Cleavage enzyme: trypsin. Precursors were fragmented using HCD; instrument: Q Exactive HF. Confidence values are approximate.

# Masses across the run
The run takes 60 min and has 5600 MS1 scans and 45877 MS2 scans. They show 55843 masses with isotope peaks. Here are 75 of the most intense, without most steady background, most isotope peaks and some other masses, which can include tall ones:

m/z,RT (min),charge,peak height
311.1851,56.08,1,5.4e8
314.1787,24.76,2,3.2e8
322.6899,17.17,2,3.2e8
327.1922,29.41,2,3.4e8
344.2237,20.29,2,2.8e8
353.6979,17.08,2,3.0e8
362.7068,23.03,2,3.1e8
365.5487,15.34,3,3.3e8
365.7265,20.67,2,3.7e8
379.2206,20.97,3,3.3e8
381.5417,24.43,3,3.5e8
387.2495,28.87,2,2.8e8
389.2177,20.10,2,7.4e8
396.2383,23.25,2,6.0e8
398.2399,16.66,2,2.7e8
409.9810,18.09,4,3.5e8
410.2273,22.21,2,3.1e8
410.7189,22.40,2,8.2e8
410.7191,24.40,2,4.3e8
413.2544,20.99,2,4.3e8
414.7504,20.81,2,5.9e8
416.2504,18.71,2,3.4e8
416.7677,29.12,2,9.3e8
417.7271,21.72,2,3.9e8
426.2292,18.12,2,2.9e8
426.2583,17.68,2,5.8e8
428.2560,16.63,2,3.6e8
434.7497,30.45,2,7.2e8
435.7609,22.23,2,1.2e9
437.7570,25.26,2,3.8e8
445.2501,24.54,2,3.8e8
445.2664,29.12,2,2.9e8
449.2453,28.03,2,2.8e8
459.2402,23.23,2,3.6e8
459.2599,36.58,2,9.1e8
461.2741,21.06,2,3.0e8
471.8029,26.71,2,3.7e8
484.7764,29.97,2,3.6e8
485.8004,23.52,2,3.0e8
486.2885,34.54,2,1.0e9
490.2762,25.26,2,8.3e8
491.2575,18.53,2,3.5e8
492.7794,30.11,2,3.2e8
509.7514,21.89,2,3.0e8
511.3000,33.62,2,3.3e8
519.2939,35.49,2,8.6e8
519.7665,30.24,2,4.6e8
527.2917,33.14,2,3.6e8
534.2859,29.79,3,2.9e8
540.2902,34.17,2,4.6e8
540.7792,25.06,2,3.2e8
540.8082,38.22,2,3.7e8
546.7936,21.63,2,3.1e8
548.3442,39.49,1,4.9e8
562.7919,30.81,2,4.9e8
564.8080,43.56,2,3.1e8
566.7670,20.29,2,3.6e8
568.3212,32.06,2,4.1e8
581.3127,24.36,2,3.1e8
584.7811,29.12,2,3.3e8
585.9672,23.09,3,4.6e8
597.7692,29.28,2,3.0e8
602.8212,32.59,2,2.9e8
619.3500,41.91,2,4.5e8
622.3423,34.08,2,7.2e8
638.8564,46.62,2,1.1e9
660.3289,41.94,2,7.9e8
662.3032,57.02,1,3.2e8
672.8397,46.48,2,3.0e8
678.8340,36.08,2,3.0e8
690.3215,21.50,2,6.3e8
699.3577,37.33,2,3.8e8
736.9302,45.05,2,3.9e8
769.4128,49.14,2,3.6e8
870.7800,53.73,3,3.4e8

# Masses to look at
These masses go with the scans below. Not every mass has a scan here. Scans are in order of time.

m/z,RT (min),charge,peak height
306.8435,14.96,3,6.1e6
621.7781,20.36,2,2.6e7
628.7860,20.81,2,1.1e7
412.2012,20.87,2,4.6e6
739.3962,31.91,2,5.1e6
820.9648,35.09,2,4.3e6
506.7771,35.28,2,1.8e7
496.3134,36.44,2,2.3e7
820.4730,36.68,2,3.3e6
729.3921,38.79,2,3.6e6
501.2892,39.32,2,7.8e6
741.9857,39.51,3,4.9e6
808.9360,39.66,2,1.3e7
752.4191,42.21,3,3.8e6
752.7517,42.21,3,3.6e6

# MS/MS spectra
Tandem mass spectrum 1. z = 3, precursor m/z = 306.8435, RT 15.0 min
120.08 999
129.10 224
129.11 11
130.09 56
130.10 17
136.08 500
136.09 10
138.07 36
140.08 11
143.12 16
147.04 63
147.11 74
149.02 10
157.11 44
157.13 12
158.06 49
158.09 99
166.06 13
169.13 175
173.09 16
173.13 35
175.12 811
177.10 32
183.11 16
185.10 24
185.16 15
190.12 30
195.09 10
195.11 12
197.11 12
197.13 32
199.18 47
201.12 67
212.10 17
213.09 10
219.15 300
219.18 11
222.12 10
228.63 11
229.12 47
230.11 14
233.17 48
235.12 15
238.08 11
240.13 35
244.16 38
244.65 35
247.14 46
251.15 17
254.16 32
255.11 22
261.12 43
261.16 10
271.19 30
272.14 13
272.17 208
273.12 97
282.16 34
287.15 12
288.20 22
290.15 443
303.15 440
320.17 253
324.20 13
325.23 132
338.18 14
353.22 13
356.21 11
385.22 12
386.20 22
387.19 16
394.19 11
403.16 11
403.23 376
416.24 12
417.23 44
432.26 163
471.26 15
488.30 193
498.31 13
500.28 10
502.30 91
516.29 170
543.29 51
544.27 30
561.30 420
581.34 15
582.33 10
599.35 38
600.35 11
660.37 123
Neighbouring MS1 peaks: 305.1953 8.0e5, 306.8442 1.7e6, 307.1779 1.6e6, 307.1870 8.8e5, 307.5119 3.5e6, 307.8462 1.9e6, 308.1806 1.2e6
Match: YRPVIDR
Estimated confidence: 99%
Alternative assignments: n/a
Interpreted peaks: 175.12 (y1+), 290.15 (y2+), 403.23 (y3+), 502.30 (y4+), 599.35 (y5+), 320.17 (b2+), 417.23 (b3+), 516.29 (b4+), 157.11 (y1-H2O+), 158.09 (y1-NH3+), 272.14 (y2-H2O+), 273.12 (y2-NH3+), 385.22 (y3-H2O+), 386.20 (y3-NH3+), 581.34 (y5-H2O+), 582.33 (y5-NH3+), 303.15 (b2-NH3+), 488.30 (a4+), 169.13 (internal PV-CO), 197.13 (internal PV), 201.12 (internal ID-CO), 229.12 (internal ID), 254.16 (internal RP), 129.11 (immonium R), 136.08 (immonium Y)

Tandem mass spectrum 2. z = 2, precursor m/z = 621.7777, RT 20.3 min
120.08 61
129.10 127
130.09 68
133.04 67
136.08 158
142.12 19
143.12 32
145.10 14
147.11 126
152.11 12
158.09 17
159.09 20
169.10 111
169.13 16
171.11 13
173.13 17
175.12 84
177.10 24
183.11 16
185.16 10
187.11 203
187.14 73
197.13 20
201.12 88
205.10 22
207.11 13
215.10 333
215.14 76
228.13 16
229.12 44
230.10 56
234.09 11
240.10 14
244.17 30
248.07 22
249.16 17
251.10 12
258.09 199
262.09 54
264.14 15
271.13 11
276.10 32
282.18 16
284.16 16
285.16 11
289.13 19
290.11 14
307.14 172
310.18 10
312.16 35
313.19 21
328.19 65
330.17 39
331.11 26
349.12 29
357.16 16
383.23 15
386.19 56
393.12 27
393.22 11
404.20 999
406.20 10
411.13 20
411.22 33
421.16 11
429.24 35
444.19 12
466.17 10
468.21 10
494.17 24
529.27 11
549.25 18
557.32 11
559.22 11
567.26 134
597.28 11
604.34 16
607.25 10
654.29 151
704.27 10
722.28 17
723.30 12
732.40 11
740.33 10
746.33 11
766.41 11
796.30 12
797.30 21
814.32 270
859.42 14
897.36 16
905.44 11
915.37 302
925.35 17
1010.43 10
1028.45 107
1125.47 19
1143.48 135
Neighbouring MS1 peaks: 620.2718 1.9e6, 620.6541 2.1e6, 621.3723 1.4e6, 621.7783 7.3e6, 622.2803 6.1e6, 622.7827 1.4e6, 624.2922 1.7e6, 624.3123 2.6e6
Match: VDLTC(cam)SYPC(cam)K
Estimated confidence: 99%
Alternative assignments: n/a
Interpreted peaks: 147.11 (y1+), 307.14 (y2+), 404.20 (y3+), 567.26 (y4+), 654.29 (y5+), 814.32 (y6+), 915.37 (y7+), 1028.45 (y8+), 1143.48 (y9+), 215.10 (b2+), 328.19 (b3+), 429.24 (b4+), 129.10 (y1-H2O+), 130.09 (y1-NH3+), 289.13 (y2-H2O+), 386.19 (y3-H2O+), 549.25 (y4-H2O+), 796.30 (y6-H2O+), 797.30 (y6-NH3+), 897.36 (y7-H2O+), 1125.47 (y9-H2O+), 310.18 (b3-H2O+), 411.22 (b4-H2O+), 187.11 (a2+), 187.14 (internal LT-CO), 197.13 (internal LT-H2O), 201.12 (internal DL-CO), 215.14 (internal LT), 229.12 (internal DL), 230.10 (internal PC(cam)-CO), 234.09 (internal TC(cam)-CO), 248.07 (internal C(cam)S), 251.10 (internal SY), 258.09 (internal PC(cam)), 262.09 (internal TC(cam)), 312.16 (internal DLT-H2O), 330.17 (internal DLT), 331.11 (internal TC(cam)S-H2O), 349.12 (internal TC(cam)S), 393.12 (internal C(cam)SY-H2O), 411.13 (internal C(cam)SY), 421.16 (internal YPC(cam)), 133.04 (immonium C(cam)), 136.08 (immonium Y)

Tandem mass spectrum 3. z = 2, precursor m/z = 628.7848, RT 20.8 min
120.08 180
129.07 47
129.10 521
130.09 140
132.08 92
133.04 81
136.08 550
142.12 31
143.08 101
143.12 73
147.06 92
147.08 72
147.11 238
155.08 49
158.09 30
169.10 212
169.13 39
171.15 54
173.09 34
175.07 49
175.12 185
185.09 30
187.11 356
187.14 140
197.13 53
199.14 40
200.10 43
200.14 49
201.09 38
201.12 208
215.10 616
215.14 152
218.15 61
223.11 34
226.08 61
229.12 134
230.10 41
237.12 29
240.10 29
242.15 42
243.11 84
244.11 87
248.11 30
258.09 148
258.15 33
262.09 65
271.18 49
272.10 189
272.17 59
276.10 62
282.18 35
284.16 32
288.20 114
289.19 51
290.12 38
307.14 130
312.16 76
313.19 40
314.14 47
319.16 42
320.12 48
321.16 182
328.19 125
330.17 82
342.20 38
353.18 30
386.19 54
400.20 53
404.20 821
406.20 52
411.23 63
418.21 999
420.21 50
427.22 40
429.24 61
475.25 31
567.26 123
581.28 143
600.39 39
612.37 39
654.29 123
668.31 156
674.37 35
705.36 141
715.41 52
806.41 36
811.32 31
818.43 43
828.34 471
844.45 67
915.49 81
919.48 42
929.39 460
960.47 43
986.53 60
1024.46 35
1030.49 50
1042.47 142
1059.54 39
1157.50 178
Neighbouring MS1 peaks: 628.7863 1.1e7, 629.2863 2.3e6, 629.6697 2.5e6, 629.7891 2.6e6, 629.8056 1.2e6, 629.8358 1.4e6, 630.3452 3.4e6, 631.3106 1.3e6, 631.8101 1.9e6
Against scan 2, the neutral mass is about 14.01 Da heavier. The peaks in common include that scan's b2+, b3+, b4+ and y1+. Shifted by that mass: scan 2's y2+ to 321.16, y3+ to 418.21, y4+ to 581.28, y5+ to 668.31, y6+ to 828.34.
Match: VDLTC(cam)SYPC(pam)K
Estimated confidence: 75%
Alternative assignments: n/a
Interpreted peaks: 147.11 (y1+), 321.16 (y2+), 418.21 (y3+), 581.28 (y4+), 668.31 (y5+), 828.34 (y6+), 929.39 (y7+), 1042.47 (y8+), 1157.50 (y9+), 215.10 (b2+), 328.19 (b3+), 429.24 (b4+), 129.10 (y1-H2O+), 130.09 (y1-NH3+), 400.20 (y3-H2O+), 811.32 (y6-NH3+), 1024.46 (y8-H2O+), 411.23 (b4-H2O+), 187.11 (a2+), 187.14 (internal LT-CO), 197.13 (internal LT-H2O), 201.12 (internal DL-CO), 215.14 (internal LT), 229.12 (internal DL), 262.09 (internal TC(cam)), 312.16 (internal DLT-H2O), 330.17 (internal DLT), 133.04 (immonium C(cam)), 136.08 (immonium Y)

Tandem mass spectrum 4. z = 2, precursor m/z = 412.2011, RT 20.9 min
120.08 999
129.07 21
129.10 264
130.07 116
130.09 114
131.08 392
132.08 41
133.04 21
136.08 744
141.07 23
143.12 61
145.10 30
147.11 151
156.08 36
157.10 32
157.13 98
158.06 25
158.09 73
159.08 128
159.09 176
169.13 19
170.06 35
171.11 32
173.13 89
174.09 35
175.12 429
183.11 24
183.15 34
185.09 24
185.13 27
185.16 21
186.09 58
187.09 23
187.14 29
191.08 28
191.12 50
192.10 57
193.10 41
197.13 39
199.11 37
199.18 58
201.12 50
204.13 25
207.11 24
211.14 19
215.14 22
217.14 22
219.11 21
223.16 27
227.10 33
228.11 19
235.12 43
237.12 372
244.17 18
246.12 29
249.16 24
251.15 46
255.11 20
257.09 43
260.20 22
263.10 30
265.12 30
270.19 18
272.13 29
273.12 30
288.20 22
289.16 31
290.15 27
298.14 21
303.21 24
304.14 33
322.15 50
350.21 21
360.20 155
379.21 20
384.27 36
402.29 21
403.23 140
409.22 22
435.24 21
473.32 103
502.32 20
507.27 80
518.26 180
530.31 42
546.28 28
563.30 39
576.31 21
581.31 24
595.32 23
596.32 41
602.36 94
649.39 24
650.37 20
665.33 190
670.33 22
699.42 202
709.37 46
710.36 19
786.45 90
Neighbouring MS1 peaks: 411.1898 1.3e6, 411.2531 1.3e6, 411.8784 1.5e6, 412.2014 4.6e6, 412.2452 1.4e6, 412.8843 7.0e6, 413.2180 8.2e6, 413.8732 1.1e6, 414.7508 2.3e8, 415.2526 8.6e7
Match: SAFDIDR
Estimated confidence: 95%
Alternative assignments: n/a
Interpreted peaks: 175.12 (y1+), 290.15 (y2+), 403.23 (y3+), 518.26 (y4+), 665.33 (y5+), 159.08 (b2+), 158.09 (y1-NH3+), 272.13 (y2-H2O+), 273.12 (y2-NH3+), 141.07 (b2-H2O+), 131.08 (a2+), 120.08 (immonium F)
Likely also present: TYWSPEAVKR (3+), giving 265.12 (b2+), 303.21 (y2+), 473.32 (y4+), 602.36 (y5+), 699.42 (y6+), 786.45 (y7+)

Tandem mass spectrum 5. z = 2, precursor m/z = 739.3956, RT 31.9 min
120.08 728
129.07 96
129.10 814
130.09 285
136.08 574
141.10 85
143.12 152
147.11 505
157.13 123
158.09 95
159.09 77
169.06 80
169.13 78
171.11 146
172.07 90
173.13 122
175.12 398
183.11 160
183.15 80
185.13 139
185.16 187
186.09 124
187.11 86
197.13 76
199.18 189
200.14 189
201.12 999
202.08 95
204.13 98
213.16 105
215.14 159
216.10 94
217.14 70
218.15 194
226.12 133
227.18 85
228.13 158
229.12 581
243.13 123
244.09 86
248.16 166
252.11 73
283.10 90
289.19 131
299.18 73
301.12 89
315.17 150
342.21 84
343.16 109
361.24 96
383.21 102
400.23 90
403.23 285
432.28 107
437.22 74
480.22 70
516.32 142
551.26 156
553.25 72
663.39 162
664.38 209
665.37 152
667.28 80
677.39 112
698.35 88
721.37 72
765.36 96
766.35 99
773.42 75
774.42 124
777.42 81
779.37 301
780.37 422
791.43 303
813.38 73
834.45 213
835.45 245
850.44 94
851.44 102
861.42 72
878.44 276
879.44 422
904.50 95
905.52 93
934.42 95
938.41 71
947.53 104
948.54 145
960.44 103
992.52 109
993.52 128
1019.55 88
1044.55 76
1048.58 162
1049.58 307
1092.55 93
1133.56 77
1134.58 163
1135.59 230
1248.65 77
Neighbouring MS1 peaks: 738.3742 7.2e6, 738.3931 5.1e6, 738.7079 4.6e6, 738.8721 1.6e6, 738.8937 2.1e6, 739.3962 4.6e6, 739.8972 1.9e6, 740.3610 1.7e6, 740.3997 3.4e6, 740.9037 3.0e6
Match: DLIDNINSSAAITK picked at isotope +3
Estimated confidence: 95%
Alternative assignments: DLIDN(deam)INSSAAITK picked at isotope +2, 5%
Interpreted peaks under the best match: 147.11 (y1+), 248.16 (y2+), 361.24 (y3+), 432.28 (y4+), 677.39 (y7+), 791.43 (y8+), 904.50 (y9+), 1133.56 (y11+), 229.12 (b2+), 342.21 (b3+), 129.10 (y1-H2O+), 130.09 (y1-NH3+), 773.42 (y8-H2O+), 201.12 (a2+), 315.17 (internal INS), 343.16 (internal IDN), 774.42 (y8-H2O+ isotope)

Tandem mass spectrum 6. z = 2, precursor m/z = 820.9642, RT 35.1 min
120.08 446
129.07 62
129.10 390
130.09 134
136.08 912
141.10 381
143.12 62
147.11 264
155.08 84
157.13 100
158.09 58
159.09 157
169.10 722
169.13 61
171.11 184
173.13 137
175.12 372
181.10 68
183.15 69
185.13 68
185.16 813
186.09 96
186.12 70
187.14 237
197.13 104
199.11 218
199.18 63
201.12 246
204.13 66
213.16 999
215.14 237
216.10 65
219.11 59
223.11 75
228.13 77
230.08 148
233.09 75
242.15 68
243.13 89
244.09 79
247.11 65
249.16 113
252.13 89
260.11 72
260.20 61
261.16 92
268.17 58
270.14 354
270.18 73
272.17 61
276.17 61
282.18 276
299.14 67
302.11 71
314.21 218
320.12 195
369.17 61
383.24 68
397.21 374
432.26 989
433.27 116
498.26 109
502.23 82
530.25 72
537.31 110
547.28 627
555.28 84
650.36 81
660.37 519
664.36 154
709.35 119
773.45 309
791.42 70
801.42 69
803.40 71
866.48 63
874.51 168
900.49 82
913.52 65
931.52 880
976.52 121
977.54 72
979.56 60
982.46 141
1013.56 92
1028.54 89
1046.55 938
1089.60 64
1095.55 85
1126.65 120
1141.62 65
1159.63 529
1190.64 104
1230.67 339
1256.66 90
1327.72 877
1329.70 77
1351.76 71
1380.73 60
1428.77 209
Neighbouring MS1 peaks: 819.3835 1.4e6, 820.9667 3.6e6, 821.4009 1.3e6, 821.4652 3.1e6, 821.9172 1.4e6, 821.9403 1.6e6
Match: IVTPALDGTILN(deam)GVTR
Estimated confidence: 99%
Alternative assignments: n/a
Interpreted peaks: 175.12 (y1+), 276.17 (y2+), 432.26 (y4+), 547.28 (y5+), 660.37 (y6+), 773.45 (y7+), 874.51 (y8+), 931.52 (y9+), 1046.55 (y10+), 1159.63 (y11+), 1230.67 (y12+), 1327.72 (y13+), 664.36 (y13++), 1428.77 (y14+), 213.16 (b2+), 314.21 (b3+), 158.09 (y1-NH3+), 530.25 (y5-NH3+), 913.52 (y9-H2O+), 1028.54 (y10-H2O+), 1141.62 (y11-H2O+), 185.16 (a2+), 141.10 (internal PA-CO), 157.13 (internal AL-CO), 169.10 (internal PA), 171.11 (internal TP-CO), 173.13 (internal VT-CO), 181.10 (internal TP-H2O), 185.13 (internal AL), 187.14 (internal TI-CO), 197.13 (internal TI-H2O), 199.11 (internal TP), 201.12 (internal VT), 215.14 (internal TI), 252.13 (internal TPA-H2O), 270.14 (internal TPA), 282.18 (internal PAL), 397.21 (internal PALD), 555.28 (internal PALDGT)

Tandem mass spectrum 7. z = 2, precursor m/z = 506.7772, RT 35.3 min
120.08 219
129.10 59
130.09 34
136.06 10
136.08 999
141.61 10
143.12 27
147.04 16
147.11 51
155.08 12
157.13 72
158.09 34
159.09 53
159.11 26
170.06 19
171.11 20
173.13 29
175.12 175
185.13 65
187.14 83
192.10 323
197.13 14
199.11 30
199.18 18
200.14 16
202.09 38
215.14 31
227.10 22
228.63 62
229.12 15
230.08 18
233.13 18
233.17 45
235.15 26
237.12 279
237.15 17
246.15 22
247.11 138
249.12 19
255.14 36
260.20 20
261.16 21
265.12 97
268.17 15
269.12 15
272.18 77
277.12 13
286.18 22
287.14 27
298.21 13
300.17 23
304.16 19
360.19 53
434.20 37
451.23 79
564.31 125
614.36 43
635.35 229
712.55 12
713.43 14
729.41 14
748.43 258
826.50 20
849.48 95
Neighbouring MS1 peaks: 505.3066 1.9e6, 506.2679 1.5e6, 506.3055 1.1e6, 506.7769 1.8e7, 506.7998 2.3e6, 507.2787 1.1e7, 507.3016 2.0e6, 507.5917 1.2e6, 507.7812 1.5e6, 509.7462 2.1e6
Match: YTLALFER
Estimated confidence: 99%
Alternative assignments: n/a
Interpreted peaks: 175.12 (y1+), 304.16 (y2+), 451.23 (y3+), 564.31 (y4+), 635.35 (y5+), 748.43 (y6+), 849.48 (y7+), 265.12 (b2+), 158.09 (y1-NH3+), 287.14 (y2-NH3+), 434.20 (y3-NH3+), 247.11 (b2-H2O+), 360.19 (b3-H2O+), 237.12 (a2+), 157.13 (internal LA-CO), 185.13 (internal LA), 187.14 (internal TL-CO), 197.13 (internal TL-H2O), 215.14 (internal TL), 233.17 (internal LF-CO), 249.12 (internal FE-CO), 261.16 (internal LF), 268.17 (internal TLA-H2O), 277.12 (internal FE), 286.18 (internal TLA), 298.21 (internal LAL), 120.08 (immonium F), 136.08 (immonium Y)

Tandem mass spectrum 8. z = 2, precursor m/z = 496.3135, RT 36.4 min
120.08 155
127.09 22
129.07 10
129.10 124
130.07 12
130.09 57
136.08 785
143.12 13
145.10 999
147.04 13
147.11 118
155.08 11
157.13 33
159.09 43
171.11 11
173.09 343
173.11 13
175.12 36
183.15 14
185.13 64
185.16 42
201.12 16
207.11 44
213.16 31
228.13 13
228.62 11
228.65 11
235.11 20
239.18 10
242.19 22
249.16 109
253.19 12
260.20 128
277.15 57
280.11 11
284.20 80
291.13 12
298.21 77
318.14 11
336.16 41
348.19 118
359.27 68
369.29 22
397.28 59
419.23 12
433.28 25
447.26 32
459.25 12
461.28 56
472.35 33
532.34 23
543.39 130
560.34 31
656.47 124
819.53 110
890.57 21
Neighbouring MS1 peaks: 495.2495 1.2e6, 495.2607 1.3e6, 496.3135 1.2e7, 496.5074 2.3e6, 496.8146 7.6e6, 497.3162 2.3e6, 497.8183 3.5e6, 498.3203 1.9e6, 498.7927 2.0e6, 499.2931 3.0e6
Match: TAYLALVLK
Estimated confidence: 99%
Alternative assignments: n/a
Interpreted peaks: 147.11 (y1+), 260.20 (y2+), 359.27 (y3+), 472.35 (y4+), 543.39 (y5+), 656.47 (y6+), 819.53 (y7+), 890.57 (y8+), 173.09 (b2+), 336.16 (b3+), 129.10 (y1-H2O+), 130.09 (y1-NH3+), 242.19 (y2-H2O+), 155.08 (b2-H2O+), 318.14 (b3-H2O+), 145.10 (a2+), 157.13 (internal LA-CO), 185.13 (internal LA), 185.16 (internal LV-CO), 207.11 (internal AY-CO), 213.16 (internal LV), 235.11 (internal AY), 249.16 (internal YL-CO), 277.15 (internal YL), 284.20 (internal ALV), 298.21 (internal LAL), 348.19 (internal AYL), 397.28 (internal LALV), 419.23 (internal AYLA), 461.28 (internal YLAL), 136.08 (immonium Y)

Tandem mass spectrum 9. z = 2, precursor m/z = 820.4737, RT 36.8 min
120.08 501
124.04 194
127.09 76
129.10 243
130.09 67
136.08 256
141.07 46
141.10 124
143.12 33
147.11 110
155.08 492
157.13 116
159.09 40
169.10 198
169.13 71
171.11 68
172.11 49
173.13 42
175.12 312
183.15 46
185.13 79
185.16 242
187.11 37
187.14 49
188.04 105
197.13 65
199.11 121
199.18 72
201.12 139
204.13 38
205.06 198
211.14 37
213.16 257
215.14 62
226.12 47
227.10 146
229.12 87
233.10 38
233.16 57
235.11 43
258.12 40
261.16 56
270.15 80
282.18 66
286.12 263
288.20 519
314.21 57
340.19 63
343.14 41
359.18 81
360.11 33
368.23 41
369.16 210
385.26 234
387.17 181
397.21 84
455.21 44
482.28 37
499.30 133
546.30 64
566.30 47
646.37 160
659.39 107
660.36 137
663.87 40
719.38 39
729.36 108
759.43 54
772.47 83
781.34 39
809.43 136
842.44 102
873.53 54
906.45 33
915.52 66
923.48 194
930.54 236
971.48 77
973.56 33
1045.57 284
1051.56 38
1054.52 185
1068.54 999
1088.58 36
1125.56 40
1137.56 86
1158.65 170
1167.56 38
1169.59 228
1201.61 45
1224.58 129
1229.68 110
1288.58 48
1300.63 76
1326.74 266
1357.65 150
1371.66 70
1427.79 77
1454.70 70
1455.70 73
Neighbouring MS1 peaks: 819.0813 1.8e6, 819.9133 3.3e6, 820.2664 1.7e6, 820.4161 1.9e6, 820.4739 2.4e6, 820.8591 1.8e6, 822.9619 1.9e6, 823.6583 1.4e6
Relative to scan 6, the neutral mass is about 0.98 Da lighter. Recurring here: scan 6's b2+, b3+ and y1+. Moved by the same mass: that scan's y5+ to 546.30, y6+ to 659.39, y7+ to 772.47, y8+ to 873.53, y9+ to 930.54.
Match: IVTPALDGTILNGVTR
Estimated confidence: 99%
Alternative assignments: n/a
Interpreted peaks: 175.12 (y1+), 546.30 (y5+), 659.39 (y6+), 772.47 (y7+), 873.53 (y8+), 930.54 (y9+), 1045.57 (y10+), 1158.65 (y11+), 1229.68 (y12+), 1326.74 (y13+), 663.87 (y13++), 1427.79 (y14+), 213.16 (b2+), 314.21 (b3+), 185.16 (a2+)
Likely also present: GMFSM(ox)M(ox)NYFNPLR (2+), giving 288.20 (y2+), 385.26 (y3+), 499.30 (y4+), 646.37 (y5+), 809.43 (y6+), 923.48 (y7+)

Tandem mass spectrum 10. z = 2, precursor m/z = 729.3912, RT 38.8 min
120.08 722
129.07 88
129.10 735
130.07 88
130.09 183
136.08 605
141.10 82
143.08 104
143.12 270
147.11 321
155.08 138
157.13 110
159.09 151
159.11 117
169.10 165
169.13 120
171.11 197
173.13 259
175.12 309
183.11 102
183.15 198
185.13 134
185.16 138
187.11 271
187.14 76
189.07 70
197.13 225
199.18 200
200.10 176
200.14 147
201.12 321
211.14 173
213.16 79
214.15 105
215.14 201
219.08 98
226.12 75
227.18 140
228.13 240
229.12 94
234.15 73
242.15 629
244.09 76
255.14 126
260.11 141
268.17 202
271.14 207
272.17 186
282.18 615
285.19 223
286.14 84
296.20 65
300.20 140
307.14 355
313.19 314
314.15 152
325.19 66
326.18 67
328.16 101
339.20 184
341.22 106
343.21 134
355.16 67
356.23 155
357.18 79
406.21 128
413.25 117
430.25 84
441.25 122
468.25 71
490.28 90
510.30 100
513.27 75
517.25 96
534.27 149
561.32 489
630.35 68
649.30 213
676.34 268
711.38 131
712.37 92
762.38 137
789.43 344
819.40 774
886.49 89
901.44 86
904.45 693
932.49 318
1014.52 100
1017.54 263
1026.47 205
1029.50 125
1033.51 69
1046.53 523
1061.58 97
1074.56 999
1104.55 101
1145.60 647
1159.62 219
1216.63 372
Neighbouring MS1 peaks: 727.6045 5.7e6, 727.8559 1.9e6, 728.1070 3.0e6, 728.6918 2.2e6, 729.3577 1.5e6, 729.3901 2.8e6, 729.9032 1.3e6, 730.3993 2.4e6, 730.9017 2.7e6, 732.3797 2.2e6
Match: AGIAAGIDIDAFAPR
Estimated confidence: 99%
Alternative assignments: n/a
Interpreted peaks: 175.12 (y1+), 272.17 (y2+), 343.21 (y3+), 490.28 (y4+), 561.32 (y5+), 676.34 (y6+), 789.43 (y7+), 904.45 (y8+), 1017.54 (y9+), 1074.56 (y10+), 1145.60 (y11+), 1216.63 (y12+), 129.07 (b2+), 242.15 (b3+), 313.19 (b4+), 441.25 (b6+), 255.14 (y2-NH3+), 326.18 (y3-NH3+), 214.15 (a3+), 285.19 (a4+), 413.25 (a6+), 200.10 (internal AAG), 286.14 (internal GID), 357.18 (internal AGID), 120.08 (immonium F)

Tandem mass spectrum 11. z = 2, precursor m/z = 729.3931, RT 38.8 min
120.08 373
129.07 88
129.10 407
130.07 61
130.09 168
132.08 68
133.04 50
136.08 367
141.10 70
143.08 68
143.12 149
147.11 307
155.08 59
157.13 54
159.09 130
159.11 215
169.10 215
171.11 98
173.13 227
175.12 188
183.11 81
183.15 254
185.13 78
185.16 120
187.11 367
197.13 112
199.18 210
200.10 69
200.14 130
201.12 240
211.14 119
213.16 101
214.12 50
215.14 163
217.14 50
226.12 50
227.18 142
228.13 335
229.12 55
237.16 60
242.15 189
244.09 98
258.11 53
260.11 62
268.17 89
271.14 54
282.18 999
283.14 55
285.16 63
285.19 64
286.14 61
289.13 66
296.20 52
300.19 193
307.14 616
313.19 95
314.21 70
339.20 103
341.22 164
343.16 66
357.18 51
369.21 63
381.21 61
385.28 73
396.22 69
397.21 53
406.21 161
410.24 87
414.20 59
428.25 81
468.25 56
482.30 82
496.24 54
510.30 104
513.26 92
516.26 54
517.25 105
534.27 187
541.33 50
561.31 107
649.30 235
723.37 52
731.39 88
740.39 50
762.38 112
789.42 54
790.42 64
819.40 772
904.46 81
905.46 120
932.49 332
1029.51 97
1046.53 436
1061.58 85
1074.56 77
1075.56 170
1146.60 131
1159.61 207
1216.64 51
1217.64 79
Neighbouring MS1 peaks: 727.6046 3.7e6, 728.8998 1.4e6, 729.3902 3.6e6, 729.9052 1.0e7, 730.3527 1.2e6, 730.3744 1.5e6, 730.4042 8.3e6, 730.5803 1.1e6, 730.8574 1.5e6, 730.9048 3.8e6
The same precursor as scan 10 and at about the same time. The peaks in common include scan 10's b3+, b4+, y1+, y5+, y7+, y8+, y10+ and y12+.
Match: AGIAAGIDIDAFAPR
Estimated confidence: 90%
Alternative assignments: n/a
Interpreted peaks: 175.12 (y1+), 561.31 (y5+), 789.42 (y7+), 904.46 (y8+), 1074.56 (y10+), 1216.64 (y12+), 129.07 (b2+), 242.15 (b3+), 313.19 (b4+), 285.19 (a4+), 120.08 (immonium F)

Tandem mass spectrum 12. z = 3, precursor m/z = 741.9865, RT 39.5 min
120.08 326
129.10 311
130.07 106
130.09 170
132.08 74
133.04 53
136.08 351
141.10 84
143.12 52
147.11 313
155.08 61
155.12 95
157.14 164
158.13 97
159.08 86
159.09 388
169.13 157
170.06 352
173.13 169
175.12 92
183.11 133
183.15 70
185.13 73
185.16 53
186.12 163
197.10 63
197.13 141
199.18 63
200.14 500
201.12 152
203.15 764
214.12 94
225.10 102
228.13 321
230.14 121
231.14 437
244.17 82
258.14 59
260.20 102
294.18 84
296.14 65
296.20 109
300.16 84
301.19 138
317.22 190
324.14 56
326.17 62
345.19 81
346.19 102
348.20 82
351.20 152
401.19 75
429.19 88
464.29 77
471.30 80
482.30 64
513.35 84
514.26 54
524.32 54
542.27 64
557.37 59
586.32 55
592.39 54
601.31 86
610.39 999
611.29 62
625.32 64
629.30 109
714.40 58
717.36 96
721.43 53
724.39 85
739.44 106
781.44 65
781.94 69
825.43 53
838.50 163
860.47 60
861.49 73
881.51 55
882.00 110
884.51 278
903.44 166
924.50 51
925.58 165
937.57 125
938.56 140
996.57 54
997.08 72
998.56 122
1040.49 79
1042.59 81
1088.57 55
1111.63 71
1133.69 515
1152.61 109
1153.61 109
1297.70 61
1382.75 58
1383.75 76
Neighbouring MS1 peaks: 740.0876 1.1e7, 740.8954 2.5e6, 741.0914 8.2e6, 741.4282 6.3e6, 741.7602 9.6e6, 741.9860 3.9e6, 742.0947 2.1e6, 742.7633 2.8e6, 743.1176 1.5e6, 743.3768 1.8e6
Match: WPGGC(cam)FADEYHWMDGIGPK picked at isotope +1
Estimated confidence: 90%
Alternative assignments: n/a
Interpreted peaks: 147.11 (y1+), 244.17 (y2+), 301.19 (y3+), 471.30 (y5+), 586.32 (y6+), 717.36 (y7+), 903.44 (y8+), 1040.49 (y9+), 129.10 (y1-H2O+), 130.09 (y1-NH3+), 120.08 (immonium F), 133.04 (immonium C(cam)), 136.08 (immonium Y), 159.09 (immonium W)

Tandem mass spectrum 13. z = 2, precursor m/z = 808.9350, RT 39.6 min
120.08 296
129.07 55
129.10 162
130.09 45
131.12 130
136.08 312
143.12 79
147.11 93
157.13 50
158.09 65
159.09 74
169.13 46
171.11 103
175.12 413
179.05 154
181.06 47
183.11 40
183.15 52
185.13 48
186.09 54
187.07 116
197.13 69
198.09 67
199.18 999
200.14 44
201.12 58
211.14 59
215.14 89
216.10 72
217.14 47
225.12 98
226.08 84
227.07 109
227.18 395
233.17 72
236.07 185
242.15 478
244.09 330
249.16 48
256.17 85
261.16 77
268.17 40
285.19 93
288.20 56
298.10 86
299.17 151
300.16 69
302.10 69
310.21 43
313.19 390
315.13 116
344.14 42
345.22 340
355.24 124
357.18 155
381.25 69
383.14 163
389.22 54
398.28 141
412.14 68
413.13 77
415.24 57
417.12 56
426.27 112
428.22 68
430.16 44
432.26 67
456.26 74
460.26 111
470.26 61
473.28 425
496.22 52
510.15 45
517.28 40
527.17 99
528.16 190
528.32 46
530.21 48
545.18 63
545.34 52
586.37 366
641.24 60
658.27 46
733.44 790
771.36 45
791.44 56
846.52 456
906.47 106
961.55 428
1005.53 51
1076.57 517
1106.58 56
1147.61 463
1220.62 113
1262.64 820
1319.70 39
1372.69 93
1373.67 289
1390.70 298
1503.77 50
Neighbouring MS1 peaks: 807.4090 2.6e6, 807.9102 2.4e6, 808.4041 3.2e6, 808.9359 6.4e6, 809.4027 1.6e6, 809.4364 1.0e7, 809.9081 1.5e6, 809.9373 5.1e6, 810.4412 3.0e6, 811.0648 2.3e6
Match: ILQDADDIFIQGLR
Estimated confidence: 99%
Alternative assignments: n/a
Interpreted peaks: 175.12 (y1+), 288.20 (y2+), 345.22 (y3+), 473.28 (y4+), 586.37 (y5+), 733.44 (y6+), 846.52 (y7+), 961.55 (y8+), 1076.57 (y9+), 1147.61 (y10+), 1262.64 (y11+), 1390.70 (y12+), 1503.77 (y13+), 227.18 (b2+), 355.24 (b3+), 470.26 (b4+), 771.36 (b7+), 158.09 (y1-NH3+), 1372.69 (y12-H2O+), 1373.67 (y12-NH3+), 199.18 (a2+), 143.12 (internal GL-CO), 171.11 (internal GL), 186.09 (internal QG), 187.07 (internal DA), 216.10 (internal QD-CO), 233.17 (internal IF-CO), 242.15 (internal LQ), 244.09 (internal QD), 261.16 (internal IF), 299.17 (internal IQG), 302.10 (internal DAD), 315.13 (internal QDA), 344.14 (internal DDI), 357.18 (internal LQD), 389.22 (internal FIQ), 417.12 (internal DADD), 428.22 (internal LQDA), 430.16 (internal QDAD), 120.08 (immonium F)

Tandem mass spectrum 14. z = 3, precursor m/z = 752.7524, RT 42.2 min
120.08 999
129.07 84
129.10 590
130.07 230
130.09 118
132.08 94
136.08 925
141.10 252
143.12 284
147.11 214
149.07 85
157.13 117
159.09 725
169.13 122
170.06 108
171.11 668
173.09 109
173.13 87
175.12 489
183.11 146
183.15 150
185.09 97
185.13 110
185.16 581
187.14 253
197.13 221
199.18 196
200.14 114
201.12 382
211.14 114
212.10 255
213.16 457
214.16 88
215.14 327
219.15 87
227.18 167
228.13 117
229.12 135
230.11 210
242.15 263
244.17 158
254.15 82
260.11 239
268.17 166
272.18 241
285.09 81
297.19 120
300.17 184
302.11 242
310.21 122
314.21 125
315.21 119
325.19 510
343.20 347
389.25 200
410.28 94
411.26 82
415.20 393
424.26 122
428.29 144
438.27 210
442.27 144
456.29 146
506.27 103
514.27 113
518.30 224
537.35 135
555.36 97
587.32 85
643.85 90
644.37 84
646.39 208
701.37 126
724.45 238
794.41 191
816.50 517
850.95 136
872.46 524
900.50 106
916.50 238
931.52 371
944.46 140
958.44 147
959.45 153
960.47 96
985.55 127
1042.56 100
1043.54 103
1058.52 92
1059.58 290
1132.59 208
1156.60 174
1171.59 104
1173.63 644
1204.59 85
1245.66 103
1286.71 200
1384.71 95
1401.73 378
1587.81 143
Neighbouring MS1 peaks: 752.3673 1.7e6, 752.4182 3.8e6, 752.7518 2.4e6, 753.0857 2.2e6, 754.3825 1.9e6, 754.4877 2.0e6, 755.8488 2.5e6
Match: LGATLVLWDINQDGLKETLR picked at isotope +1
Estimated confidence: 99%
Alternative assignments: n/a
Interpreted peaks: 175.12 (y1+), 389.25 (y3+), 518.30 (y4+), 646.39 (y5+), 816.50 (y7+), 931.52 (y8+), 1059.58 (y9+), 1173.63 (y10+), 587.32 (y10++), 1286.71 (y11+), 643.85 (y11++), 1401.73 (y12+), 701.37 (y12++), 1587.81 (y13+), 794.41 (y13++), 850.95 (y14++), 900.50 (y15++), 171.11 (b2+), 242.15 (b3+), 343.20 (b4+), 456.29 (b5+), 555.36 (b6+), 1042.56 (y9-NH3+), 1156.60 (y10-NH3+), 1384.71 (y12-NH3+), 325.19 (b4-H2O+), 438.27 (b5-H2O+), 537.35 (b6-H2O+), 143.12 (a2+), 214.16 (a3+), 315.21 (a4+), 428.29 (a5+), 212.10 (internal GAT-H2O), 230.11 (internal GAT), 314.21 (internal TLV), 415.20 (internal LWD), 514.27 (internal VLWD), 159.09 (immonium W)

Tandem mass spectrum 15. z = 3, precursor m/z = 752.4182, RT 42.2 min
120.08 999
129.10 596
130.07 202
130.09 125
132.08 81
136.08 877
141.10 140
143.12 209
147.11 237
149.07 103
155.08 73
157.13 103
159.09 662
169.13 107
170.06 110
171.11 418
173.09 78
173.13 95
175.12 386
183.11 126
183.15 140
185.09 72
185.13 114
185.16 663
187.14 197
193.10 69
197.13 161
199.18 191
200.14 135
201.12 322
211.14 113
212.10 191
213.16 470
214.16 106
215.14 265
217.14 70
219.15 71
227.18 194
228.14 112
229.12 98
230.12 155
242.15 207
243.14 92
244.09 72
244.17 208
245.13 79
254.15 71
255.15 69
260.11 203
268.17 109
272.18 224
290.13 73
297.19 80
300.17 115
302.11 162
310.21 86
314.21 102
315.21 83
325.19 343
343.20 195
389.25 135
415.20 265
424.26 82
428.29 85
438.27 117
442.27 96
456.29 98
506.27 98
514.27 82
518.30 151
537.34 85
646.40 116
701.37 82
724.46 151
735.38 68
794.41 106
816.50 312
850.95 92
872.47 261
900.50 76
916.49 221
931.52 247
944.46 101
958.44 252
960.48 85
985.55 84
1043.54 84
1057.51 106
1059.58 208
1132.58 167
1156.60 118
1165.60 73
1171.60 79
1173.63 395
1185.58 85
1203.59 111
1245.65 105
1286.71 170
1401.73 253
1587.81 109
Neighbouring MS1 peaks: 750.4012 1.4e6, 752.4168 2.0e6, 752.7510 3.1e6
Match: LGATLVLWDINQDGLKETLR
Estimated confidence: 99%
Alternative assignments: n/a
Interpreted peaks: 175.12 (y1+), 389.25 (y3+), 518.30 (y4+), 646.40 (y5+), 816.50 (y7+), 931.52 (y8+), 1059.58 (y9+), 1173.63 (y10+), 1286.71 (y11+), 1401.73 (y12+), 701.37 (y12++), 1587.81 (y13+), 794.41 (y13++), 850.95 (y14++), 900.50 (y15++), 171.11 (b2+), 242.15 (b3+), 343.20 (b4+), 456.29 (b5+), 1156.60 (y10-NH3+), 325.19 (b4-H2O+), 438.27 (b5-H2O+), 537.34 (b6-H2O+), 143.12 (a2+), 214.16 (a3+), 315.21 (a4+), 212.10 (internal GAT-H2O), 230.12 (internal GAT), 314.21 (internal TLV), 415.20 (internal LWD), 159.09 (immonium W)

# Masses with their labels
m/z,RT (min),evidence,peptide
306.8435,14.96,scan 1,YRPVIDR
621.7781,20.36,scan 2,VDLTC(cam)SYPC(cam)K
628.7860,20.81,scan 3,VDLTC(cam)SYPC(pam)K (uncertain)
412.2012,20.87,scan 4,SAFDIDR
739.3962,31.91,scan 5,DLIDNINSSAAITK picked at isotope +3
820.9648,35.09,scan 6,IVTPALDGTILN(deam)GVTR
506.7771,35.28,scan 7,YTLALFER
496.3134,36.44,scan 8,TAYLALVLK
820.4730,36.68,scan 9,IVTPALDGTILNGVTR
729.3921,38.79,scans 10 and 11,AGIAAGIDIDAFAPR
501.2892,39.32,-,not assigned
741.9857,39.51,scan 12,WPGGC(cam)FADEYHWMDGIGPK picked at isotope +1
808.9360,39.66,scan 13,ILQDADDIFIQGLR
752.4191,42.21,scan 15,LGATLVLWDINQDGLKETLR
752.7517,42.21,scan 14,LGATLVLWDINQDGLKETLR picked at isotope +1